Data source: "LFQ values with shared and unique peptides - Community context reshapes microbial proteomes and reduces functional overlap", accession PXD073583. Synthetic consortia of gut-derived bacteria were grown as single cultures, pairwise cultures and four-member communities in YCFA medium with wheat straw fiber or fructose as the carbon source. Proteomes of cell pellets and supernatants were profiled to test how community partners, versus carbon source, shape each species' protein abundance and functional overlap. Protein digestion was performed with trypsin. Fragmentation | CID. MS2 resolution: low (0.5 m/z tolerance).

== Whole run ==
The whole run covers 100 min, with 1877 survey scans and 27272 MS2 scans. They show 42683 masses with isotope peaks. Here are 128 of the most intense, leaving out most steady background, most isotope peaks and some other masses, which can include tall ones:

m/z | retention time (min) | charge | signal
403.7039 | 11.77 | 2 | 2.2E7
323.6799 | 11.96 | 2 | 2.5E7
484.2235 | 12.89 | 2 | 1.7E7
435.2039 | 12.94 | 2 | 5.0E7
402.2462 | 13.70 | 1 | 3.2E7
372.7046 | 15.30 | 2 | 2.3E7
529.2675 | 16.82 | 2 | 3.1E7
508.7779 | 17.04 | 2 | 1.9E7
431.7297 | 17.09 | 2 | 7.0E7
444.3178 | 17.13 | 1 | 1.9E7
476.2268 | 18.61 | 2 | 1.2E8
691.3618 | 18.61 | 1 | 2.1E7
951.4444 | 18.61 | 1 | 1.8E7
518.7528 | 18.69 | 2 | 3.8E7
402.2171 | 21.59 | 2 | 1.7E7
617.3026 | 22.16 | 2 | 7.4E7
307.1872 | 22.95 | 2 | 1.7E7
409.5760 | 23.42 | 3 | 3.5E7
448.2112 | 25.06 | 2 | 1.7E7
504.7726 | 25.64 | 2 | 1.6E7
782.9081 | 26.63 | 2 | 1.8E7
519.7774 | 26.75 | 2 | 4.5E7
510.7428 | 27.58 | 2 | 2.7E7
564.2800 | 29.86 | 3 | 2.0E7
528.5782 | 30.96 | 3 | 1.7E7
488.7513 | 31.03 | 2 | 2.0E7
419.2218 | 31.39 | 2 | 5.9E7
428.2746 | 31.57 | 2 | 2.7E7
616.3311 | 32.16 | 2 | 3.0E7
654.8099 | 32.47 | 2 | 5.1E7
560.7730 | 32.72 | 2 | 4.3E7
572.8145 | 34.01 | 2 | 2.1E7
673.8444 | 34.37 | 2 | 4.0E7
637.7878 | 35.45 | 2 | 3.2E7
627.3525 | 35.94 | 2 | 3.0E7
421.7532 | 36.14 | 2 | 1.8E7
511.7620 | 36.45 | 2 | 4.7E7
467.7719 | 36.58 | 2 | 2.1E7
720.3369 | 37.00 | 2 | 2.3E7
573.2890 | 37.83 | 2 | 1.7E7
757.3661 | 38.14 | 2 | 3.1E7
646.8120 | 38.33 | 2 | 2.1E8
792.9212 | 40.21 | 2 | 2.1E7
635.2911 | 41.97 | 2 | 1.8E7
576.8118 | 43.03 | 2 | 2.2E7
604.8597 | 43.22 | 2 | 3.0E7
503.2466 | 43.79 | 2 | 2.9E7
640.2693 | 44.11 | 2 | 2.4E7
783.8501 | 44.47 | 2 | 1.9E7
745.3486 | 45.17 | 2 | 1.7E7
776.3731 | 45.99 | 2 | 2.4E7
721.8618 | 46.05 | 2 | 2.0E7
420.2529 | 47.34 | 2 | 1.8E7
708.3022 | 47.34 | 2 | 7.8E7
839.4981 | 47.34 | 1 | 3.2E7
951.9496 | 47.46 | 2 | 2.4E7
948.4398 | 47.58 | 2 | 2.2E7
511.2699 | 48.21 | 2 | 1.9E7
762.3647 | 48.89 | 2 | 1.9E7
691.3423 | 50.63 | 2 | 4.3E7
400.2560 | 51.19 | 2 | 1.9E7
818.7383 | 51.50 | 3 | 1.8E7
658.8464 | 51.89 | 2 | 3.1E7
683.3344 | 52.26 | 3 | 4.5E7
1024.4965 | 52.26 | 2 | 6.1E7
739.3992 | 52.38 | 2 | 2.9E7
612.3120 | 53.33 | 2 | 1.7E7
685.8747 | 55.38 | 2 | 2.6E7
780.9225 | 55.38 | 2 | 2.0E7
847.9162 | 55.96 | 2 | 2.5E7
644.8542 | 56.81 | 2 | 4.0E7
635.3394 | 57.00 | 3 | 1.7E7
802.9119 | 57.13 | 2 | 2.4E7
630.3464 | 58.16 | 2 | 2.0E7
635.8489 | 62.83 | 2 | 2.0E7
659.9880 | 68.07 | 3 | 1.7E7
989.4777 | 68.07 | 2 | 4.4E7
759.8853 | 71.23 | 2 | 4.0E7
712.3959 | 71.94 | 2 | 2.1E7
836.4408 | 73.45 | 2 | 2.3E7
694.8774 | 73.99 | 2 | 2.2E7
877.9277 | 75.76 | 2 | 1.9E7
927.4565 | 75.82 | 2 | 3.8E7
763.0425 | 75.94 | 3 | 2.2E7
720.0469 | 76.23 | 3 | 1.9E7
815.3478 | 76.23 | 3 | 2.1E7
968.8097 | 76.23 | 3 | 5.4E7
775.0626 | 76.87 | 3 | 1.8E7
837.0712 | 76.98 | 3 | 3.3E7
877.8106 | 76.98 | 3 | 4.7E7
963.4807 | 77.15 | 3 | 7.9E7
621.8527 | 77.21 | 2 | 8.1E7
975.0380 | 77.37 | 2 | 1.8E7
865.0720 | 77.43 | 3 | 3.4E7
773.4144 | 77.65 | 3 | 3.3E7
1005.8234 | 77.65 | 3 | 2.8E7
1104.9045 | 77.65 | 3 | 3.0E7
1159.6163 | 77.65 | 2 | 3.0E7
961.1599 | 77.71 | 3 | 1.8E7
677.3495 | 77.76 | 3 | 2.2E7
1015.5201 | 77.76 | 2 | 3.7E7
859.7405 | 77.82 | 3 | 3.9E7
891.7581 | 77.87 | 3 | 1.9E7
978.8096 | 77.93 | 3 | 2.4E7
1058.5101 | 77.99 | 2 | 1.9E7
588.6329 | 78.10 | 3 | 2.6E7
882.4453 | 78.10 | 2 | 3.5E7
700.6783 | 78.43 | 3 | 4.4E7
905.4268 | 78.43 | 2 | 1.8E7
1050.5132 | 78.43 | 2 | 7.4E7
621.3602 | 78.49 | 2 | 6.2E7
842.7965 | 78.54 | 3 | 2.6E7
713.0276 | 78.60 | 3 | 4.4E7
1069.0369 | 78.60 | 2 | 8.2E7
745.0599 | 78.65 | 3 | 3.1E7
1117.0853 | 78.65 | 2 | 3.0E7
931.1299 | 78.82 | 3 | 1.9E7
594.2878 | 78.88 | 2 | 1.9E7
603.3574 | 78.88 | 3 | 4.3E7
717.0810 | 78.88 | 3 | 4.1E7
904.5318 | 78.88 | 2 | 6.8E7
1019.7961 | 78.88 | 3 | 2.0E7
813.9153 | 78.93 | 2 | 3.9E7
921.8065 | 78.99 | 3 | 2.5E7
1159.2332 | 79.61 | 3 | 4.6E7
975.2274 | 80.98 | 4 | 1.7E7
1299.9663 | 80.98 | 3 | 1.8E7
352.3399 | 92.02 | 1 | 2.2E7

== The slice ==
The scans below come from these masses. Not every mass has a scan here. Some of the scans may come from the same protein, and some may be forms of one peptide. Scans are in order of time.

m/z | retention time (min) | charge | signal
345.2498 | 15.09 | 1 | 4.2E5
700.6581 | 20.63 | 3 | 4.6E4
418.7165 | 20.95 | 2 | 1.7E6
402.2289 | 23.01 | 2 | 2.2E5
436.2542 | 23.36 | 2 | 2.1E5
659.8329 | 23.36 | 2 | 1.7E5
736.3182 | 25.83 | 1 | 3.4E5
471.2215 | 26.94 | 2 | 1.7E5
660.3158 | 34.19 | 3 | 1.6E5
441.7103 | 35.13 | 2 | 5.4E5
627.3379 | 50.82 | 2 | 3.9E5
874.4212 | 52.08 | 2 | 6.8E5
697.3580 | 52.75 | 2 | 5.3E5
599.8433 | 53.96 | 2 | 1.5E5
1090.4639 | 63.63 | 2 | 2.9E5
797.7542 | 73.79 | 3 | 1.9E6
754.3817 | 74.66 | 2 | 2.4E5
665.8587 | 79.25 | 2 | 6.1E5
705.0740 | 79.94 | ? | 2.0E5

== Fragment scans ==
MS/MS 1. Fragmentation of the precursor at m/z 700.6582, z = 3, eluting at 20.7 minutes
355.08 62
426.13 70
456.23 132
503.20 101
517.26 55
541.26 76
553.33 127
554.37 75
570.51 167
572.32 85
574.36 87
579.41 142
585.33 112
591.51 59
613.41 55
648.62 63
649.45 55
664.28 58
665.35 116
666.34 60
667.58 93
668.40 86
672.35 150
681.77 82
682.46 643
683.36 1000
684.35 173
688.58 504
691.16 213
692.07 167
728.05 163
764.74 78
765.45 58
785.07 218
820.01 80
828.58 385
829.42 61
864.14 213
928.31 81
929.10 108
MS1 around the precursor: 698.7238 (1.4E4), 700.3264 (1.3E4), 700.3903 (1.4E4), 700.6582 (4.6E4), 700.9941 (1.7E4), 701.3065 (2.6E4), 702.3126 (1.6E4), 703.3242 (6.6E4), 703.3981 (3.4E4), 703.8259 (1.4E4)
Assignment: ENEASNASDDKGDNVVVHAK with an M+1 precursor (0.90)
Ions assigned: b4-H2O+ (426.13), a5+ (503.20), b10++ (517.26), y5+ (553.33), b11-H2O++ (572.32), y11++ (591.51), b13++ (667.58), y13-H2O++ (683.36), y14++ (728.05), y15++ (785.07), y16++ (828.58), y17++ or b17-H2O++ (864.14), y18++ (928.31)

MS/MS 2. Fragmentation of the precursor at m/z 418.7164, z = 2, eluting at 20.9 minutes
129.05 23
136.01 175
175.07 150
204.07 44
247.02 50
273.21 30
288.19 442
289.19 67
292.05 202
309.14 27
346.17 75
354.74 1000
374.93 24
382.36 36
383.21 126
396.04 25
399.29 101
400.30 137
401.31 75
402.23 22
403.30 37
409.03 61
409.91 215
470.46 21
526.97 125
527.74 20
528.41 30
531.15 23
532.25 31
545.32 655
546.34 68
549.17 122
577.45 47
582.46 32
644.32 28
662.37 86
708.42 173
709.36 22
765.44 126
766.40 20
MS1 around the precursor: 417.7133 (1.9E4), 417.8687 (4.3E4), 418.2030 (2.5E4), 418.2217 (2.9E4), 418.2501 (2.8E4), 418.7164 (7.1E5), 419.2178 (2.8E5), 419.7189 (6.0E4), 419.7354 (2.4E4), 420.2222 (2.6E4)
Assignment: YGADAALR (0.45)
Ions assigned: y1+ (175.07), y5++ (273.21), y2+ (288.19), b3+ (292.05), prec-H2O++ (409.91), b6-H2O+ (531.15), y5+ (545.32), y5+ isotope (546.34), b6+ (549.17), b7-H2O+ (644.32), b7+ (662.37)

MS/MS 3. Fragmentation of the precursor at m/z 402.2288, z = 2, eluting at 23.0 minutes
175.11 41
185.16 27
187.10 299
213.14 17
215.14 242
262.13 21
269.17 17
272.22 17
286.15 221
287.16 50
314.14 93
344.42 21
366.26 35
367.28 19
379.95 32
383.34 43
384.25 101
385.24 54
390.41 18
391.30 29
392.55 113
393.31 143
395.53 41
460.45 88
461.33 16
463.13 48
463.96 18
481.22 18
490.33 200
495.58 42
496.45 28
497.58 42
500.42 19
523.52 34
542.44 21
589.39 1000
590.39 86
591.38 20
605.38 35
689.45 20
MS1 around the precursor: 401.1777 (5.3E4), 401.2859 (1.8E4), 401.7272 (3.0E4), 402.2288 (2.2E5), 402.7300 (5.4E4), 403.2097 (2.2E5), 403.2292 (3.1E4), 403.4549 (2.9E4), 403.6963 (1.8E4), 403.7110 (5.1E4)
Assignment: TLVVEDK (0.60)
Ions assigned: a2+ (187.10), b2+ (215.14), y2+ (262.13), a3+ (286.15), b3+ (314.14), y3+ (391.30), prec-H2O++ (393.31), y4+ (490.33), b5+ (542.44), y5+ (589.39), y5+ isotope (590.39)

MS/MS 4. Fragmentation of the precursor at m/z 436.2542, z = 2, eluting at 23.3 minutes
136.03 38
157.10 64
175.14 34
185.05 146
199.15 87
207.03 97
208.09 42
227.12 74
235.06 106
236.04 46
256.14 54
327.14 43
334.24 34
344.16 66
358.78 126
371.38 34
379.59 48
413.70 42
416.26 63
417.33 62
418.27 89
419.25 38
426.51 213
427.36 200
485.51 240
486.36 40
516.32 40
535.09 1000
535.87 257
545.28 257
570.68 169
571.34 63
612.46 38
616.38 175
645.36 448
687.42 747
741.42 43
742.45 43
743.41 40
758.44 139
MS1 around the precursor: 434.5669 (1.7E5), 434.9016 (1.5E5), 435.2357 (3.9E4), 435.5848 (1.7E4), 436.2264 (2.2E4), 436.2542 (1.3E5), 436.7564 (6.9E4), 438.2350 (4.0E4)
Assignment: IAAAEQLR (0.95)
Ions assigned: y1+ (175.14), b2+ (185.05), b3+ (256.14), b4+ (327.14), y6++ (344.16), y3+ (416.26), y4+ (545.28), y5+ (616.38), y6+ (687.42), y7-NH3+ (741.42), y7+ (758.44)

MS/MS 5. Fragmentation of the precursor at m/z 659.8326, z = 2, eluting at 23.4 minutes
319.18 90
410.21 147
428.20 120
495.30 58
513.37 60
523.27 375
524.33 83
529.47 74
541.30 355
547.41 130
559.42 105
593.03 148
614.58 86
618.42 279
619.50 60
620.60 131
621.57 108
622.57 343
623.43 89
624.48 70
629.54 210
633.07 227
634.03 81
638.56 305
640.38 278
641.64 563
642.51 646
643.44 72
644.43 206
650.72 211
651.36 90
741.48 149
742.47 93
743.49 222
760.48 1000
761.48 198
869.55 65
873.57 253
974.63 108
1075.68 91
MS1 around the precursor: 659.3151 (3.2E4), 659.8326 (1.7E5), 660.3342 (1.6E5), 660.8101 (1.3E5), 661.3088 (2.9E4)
Assignment: no peptide assigned

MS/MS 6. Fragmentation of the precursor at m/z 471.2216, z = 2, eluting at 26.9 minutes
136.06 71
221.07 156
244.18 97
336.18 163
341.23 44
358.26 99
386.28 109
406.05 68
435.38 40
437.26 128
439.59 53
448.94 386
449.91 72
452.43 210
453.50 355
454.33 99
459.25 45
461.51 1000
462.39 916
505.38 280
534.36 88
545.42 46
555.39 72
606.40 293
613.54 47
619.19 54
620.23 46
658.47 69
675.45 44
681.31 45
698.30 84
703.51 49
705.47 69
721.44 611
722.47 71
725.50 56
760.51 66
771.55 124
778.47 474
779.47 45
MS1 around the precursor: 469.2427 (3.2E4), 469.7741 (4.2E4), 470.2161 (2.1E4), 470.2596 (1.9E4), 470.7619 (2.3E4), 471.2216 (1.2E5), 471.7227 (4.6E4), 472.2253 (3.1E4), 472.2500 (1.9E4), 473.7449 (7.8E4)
Assignment: YGDTFNPK (0.99)
Ions assigned: b2+ (221.07), y2+ (244.18), b3+ (336.18), y3-NH3+ (341.23), y3+ (358.26), b4+ (437.26), y4+ (505.38), y5+ (606.40), b6-NH3+ (681.31), b6+ (698.30), y6-H2O+ (703.51), y6+ (721.44), y6+ isotope (722.47), y7-H2O+ (760.51), y7+ (778.47), y7+ isotope (779.47)

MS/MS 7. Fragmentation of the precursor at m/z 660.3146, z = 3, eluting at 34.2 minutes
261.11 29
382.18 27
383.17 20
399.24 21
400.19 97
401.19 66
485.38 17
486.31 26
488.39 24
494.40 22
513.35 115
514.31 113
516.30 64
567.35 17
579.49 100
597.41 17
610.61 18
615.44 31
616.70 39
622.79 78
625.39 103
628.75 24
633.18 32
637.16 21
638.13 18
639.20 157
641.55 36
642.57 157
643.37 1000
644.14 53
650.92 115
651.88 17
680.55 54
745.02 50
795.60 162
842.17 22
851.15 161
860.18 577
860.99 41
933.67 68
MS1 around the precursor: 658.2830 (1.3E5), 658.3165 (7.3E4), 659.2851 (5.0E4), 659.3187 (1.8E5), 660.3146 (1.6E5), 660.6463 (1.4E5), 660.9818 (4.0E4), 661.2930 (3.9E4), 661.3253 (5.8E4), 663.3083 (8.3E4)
Assignment: LM[Oxidation]ETESDVSDRPDVIEK (0.99)
Ions assigned: b2+ (261.11), y8++ (486.31), y4+ (488.39), y10++ (579.49), y16+++ (622.79), y11++ (637.16), y13++ (745.02), y14++ (795.60), y15-H2O++ (851.15), y15++ (860.18), y16++ (933.67)

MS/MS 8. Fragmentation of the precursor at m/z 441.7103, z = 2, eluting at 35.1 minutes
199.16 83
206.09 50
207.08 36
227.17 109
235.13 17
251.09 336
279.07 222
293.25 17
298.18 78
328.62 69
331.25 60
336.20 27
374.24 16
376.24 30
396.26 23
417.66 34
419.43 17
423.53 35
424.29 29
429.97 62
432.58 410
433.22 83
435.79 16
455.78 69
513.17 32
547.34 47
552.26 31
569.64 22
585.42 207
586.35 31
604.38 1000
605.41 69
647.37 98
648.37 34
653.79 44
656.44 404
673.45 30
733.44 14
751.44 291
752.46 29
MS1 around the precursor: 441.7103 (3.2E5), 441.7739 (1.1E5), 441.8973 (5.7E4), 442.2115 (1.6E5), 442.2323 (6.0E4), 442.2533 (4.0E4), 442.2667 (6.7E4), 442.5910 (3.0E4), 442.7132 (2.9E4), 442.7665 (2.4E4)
Assignment: MFGTDGVR (0.95)
Ions assigned: a2+ (251.09), b2+ (279.07), y3+ (331.25), b3+ (336.20), y7++ (376.24), prec-H2O++ (432.58), y5+ (547.34), b5+ (552.26), y6+ (604.38), y6+ isotope (605.41), y7-H2O+ (733.44), y7+ (751.44), y7+ isotope (752.46)

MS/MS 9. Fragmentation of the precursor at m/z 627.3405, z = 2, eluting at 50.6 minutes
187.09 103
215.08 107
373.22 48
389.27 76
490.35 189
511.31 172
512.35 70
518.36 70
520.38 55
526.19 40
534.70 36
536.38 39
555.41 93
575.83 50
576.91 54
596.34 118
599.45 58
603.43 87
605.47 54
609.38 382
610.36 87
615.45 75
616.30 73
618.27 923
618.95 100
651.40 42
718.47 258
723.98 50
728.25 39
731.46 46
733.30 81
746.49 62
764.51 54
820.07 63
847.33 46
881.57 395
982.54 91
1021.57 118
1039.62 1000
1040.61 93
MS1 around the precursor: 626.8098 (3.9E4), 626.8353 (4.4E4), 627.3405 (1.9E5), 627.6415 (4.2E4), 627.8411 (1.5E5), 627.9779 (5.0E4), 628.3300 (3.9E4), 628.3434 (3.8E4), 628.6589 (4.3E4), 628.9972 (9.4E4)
Assignment: TLGTYDITTIR (0.99)
Ions assigned: a2+ (187.09), b2+ (215.08), b4+ (373.22), y3+ (389.27), y4+ (490.35), y9-H2O++ (511.31), b5-H2O+ (518.36), y9++ (520.38), b5+ (536.38), y10++ (576.91), y5+ (603.43), prec-H2O++ (618.27), b6+ (651.40), y6+ (718.47), b7-H2O+ (746.49), b7+ (764.51), b8-H2O+ (847.33), y7+ (881.57), y8+ (982.54), y9-H2O+ (1021.57), y9+ (1039.62), y9+ isotope (1040.61)

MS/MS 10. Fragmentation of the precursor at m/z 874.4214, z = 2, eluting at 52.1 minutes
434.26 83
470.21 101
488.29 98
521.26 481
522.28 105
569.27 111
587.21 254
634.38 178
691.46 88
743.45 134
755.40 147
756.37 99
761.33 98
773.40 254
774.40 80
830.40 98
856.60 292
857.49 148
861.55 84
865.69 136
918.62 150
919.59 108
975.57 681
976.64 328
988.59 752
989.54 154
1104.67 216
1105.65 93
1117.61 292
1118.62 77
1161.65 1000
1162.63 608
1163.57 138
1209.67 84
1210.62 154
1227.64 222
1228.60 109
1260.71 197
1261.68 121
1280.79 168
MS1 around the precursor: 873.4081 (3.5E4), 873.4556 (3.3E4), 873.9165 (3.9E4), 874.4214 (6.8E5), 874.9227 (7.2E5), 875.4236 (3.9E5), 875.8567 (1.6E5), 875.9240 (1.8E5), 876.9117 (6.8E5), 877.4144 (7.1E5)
Assignment: GLDSDVGEGGNLLSTGEK (0.99)
Ions assigned: y4+ (434.26), b5-H2O+ (470.21), b5+ (488.29), y5+ (521.26), y5+ isotope (522.28), b6-H2O+ (569.27), b6+ (587.21), y6+ (634.38), b8-H2O+ (755.40), b8+ (773.40), b8+ isotope (774.40), b9+ (830.40), y8+ (861.55), prec-H2O++ (865.69), y9+ (918.62), y9+ isotope (919.59), y10+ (975.57), y10+ isotope (976.64), y11+ (1104.67), y11+ isotope (1105.65), y12+ (1161.65), y12+ isotope (1162.63), b13-H2O+ (1209.67), b13-NH3+ (1210.62), b13+ (1227.64), b13+ isotope (1228.60), y13+ (1260.71), y13+ isotope (1261.68)

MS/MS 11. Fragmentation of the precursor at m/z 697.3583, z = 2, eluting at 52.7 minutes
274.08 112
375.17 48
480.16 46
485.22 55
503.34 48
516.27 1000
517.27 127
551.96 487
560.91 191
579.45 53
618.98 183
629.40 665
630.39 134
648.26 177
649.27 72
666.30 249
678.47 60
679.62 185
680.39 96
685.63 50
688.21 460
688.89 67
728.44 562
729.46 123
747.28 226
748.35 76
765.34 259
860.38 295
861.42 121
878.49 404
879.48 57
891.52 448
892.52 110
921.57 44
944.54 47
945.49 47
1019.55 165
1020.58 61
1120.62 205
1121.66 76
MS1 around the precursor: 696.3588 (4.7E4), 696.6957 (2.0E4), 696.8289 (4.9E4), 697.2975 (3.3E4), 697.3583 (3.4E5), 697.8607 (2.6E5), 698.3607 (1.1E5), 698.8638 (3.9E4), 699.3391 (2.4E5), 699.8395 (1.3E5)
Assignment: SWTQYVIPAGGSK (0.99)
Ions assigned: b2+ (274.08), b3+ (375.17), b4-H2O+ (485.22), b4+ (503.34), y6+ (516.27), y6+ isotope (517.27), y11-H2O++ (551.96), y11++ (560.91), y7+ (629.40), y7+ isotope (630.39), b5-H2O+ (648.26), b5+ (666.30), prec-H2O++ (688.21), y8+ (728.44), y8+ isotope (729.46), b6-H2O+ (747.28), b6+ (765.34), b7-H2O+ (860.38), b7+ (878.49), b7+ isotope (879.48), y9+ (891.52), y9+ isotope (892.52), y10+ (1019.55), y10+ isotope (1020.58), y11+ (1120.62), y11+ isotope (1121.66)

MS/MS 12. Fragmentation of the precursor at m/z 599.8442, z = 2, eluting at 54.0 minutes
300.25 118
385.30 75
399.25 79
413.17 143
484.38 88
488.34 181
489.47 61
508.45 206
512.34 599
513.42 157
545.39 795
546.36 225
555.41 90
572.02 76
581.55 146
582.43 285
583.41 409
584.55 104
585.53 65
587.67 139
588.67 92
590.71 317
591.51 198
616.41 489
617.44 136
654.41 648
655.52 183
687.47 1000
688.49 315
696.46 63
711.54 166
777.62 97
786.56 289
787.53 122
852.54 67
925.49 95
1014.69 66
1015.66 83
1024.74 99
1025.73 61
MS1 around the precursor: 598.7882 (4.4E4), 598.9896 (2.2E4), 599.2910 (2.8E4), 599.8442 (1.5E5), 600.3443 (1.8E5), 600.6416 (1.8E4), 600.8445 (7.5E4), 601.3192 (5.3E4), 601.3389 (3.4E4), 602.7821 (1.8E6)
Assignment: ALDLVAAGDVVR (0.99)
Ions assigned: b3+ (300.25), a4+ (385.30), b4+ (413.17), a5+ (484.38), y4+ (488.34), y4+ isotope (489.47), b5+ (512.34), b5+ isotope (513.42), y5+ (545.39), y5+ isotope (546.36), a6+ or y11-H2O++ (555.41), b6+ (583.41), b6+ isotope (584.55), prec-H2O++ (590.71), y6+ (616.41), y6+ isotope (617.44), b7+ (654.41), b7+ isotope (655.52), y7+ (687.47), y7+ isotope (688.49), b8+ (711.54), y8+ (786.56), y8+ isotope (787.53), b10+ (925.49), y10+ (1014.69), b11+ (1024.74), b11+ isotope (1025.73)

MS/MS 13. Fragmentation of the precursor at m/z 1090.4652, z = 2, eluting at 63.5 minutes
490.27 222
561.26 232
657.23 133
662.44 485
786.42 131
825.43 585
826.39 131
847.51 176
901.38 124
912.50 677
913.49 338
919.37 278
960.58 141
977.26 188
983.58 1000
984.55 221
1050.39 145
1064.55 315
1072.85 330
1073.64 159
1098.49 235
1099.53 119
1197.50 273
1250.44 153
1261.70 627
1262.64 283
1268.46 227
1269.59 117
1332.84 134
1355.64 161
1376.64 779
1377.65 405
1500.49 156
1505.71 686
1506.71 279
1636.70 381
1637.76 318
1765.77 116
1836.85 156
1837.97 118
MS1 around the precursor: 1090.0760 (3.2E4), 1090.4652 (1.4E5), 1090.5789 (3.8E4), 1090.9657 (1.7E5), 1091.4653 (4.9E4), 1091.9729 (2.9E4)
Assignment: TIEAEMEDYDASYTADIDK (0.99)
Ions assigned: y4+ (490.27), y5+ (561.26), b6-H2O+ (657.23), y6+ (662.44), b7-H2O+ (786.42), y7+ (825.43), y7+ isotope (826.39), b8-H2O+ (901.38), y8+ (912.50), y8+ isotope (913.49), b8+ (919.37), y9+ (983.58), y9+ isotope (984.55), b9-H2O+ (1064.55), y10+ (1098.49), y10+ isotope (1099.53), b10+ (1197.50), b11-H2O+ (1250.44), y11+ (1261.70), y11+ isotope (1262.64), b11+ (1268.46), b11+ isotope (1269.59), b12+ (1355.64), y12+ (1376.64), y12+ isotope (1377.65), y13+ (1505.71), y13+ isotope (1506.71), y14+ (1636.70), y14+ isotope (1637.76), y15+ (1765.77), y16+ (1836.85), y16+ isotope (1837.97)

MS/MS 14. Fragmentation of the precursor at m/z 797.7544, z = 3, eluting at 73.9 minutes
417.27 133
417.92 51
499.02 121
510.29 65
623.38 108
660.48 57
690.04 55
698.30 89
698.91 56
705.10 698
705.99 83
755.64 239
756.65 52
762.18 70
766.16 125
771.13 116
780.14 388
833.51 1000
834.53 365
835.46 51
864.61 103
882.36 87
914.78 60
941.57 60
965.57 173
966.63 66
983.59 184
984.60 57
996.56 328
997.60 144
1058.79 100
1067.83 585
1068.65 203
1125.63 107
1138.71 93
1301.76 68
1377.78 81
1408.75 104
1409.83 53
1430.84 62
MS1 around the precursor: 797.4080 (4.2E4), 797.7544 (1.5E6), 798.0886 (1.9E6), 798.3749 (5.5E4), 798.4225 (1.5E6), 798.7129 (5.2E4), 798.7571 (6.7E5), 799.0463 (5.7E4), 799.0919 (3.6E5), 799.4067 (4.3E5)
Assignment: QVQARMGPDVLLSDTNYRLSK (0.70)
Ions assigned: y8++ (499.02), b13++ (698.30), y12++ (705.10), b7+ (771.13), y6+ (780.14), b9-H2O+ (965.57), b9-H2O+ isotope (966.63), y8+ (996.56), y8+ isotope (997.60), b13-H2O+ (1377.78), y12+ (1408.75), y12+ isotope (1409.83)

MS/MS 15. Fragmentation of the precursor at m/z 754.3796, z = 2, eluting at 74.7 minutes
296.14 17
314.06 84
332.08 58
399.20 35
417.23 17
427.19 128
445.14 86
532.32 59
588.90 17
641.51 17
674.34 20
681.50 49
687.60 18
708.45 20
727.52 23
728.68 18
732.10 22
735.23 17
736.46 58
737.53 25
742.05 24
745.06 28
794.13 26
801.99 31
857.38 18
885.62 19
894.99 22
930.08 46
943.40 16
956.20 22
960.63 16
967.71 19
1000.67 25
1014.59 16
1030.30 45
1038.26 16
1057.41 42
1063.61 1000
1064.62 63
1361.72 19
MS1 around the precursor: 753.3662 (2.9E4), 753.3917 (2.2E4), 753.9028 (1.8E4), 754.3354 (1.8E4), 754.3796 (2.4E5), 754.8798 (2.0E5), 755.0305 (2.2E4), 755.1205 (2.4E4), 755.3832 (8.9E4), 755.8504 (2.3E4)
Assignment: DDTIPEETLSFIK (0.90)
Ions assigned: b3-H2O+ (314.06), b3+ (332.08), b4-H2O+ (427.19), b4+ (445.14), y9++ (532.32), y6+ (708.45), y9+ (1063.61), y9+ isotope (1064.62), b12+ (1361.72)

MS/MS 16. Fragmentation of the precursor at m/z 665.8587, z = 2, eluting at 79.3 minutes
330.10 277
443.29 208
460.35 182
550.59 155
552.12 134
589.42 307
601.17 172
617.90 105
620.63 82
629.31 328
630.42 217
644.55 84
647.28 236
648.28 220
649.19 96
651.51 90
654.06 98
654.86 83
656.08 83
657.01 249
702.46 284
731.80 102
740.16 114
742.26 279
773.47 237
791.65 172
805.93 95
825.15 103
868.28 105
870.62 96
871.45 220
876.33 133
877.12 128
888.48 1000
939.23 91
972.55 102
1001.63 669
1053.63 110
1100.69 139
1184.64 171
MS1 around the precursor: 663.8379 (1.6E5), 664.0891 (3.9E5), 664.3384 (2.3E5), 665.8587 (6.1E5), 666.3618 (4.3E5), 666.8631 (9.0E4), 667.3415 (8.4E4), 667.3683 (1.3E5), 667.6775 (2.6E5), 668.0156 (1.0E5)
Assignment: DDVIDALETVIK (0.99)
Ions assigned: b3+ (330.10), b4+ (443.29), y4+ (460.35), y5+ (589.42), b6+ (629.31), prec-H2O++ (657.01), y6+ (702.46), b7+ (742.26), y7+ (773.47), b8+ (871.45), y8+ (888.48), b9+ (972.55), y9+ (1001.63), b10-H2O+ (1053.63), y10+ (1100.69), b11+ (1184.64)

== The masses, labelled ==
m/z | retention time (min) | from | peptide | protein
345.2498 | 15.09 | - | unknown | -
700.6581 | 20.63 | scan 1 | ENEASNASDDKGDNVVVHAK with an M+1 precursor | Flagellar biosynthesis protein FlhF (A0A1M5YTK8)
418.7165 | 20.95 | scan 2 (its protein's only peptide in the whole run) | YGADAALR (only a guess) | Uncharacterized protein (A0A329UVC4), if the peptide is right (rests on one peptide)
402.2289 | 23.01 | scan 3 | TLVVEDK (uncertain) | ATP-binding cassette, subfamily B (A0A1M6GK23), if the peptide is right
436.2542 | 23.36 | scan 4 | IAAAEQLR | Flagellar biosynthesis protein FlhF (A0A1M5YTK8)
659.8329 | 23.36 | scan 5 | unknown | -
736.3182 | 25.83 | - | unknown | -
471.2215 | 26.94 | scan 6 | YGDTFNPK | ATP-binding cassette, subfamily B (A0A1M6GK23)
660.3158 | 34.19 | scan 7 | LM[Oxidation]ETESDVSDRPDVIEK | ATP-binding cassette, subfamily B (A0A1M6GK23)
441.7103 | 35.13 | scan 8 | MFGTDGVR | glmM
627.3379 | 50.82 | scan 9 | TLGTYDITTIR | asparagine synthase (glutamine-hydrolyzing) (A0A1M6FDA7)
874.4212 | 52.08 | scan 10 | GLDSDVGEGGNLLSTGEK | ATP-binding cassette, subfamily B (A0A1M6GK23)
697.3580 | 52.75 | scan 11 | SWTQYVIPAGGSK | Uncharacterized protein (A0A1M5Z3F3)
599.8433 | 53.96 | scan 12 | ALDLVAAGDVVR | ATP-binding cassette, subfamily B (A0A1M6GK23)
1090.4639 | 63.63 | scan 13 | TIEAEMEDYDASYTADIDK | Uncharacterized protein (A0A1M5Z3F3)
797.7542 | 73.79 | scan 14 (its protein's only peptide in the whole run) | QVQARMGPDVLLSDTNYRLSK (uncertain) | VCBS repeat-containing protein (A0A6A8KNP9), if the peptide is right (rests on one peptide)
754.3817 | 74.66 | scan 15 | DDTIPEETLSFIK | Flagellar biosynthesis protein FlhF (A0A1M5YTK8)
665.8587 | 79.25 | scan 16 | DDVIDALETVIK | asparagine synthase (glutamine-hydrolyzing) (A0A1M6FDA7)
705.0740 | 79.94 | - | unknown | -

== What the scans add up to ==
- Scans 1, 4 and 15: 3 peptides of Flagellar biosynthesis protein FlhF (SAMN02745229_01700, A0A1M5YTK8, Butyrivibrio fibrisolvens). These scans cover residues 167-199 and 302-309 of its 458 residues.
- Scans 6, 7, 10 and 12: 4 peptides of ATP-binding cassette, subfamily B (SAMN02745229_04103, A0A1M6GK23, Butyrivibrio fibrisolvens). These scans cover residues 330-354, 475-486 and 491-508 of its 617 residues. Scan 3 may belong here too.
- Scans 9 and 16: 2 peptides of asparagine synthase (glutamine-hydrolyzing) (SAMN02745229_03893, A0A1M6FDA7, Butyrivibrio fibrisolvens). These scans cover residues 286-308 of its 528 residues.
- Scans 11 and 13: 2 peptides of Uncharacterized protein (SAMN02745229_01973, A0A1M5Z3F3, Butyrivibrio fibrisolvens). These scans cover residues 143-155 and 196-214 of its 402 residues.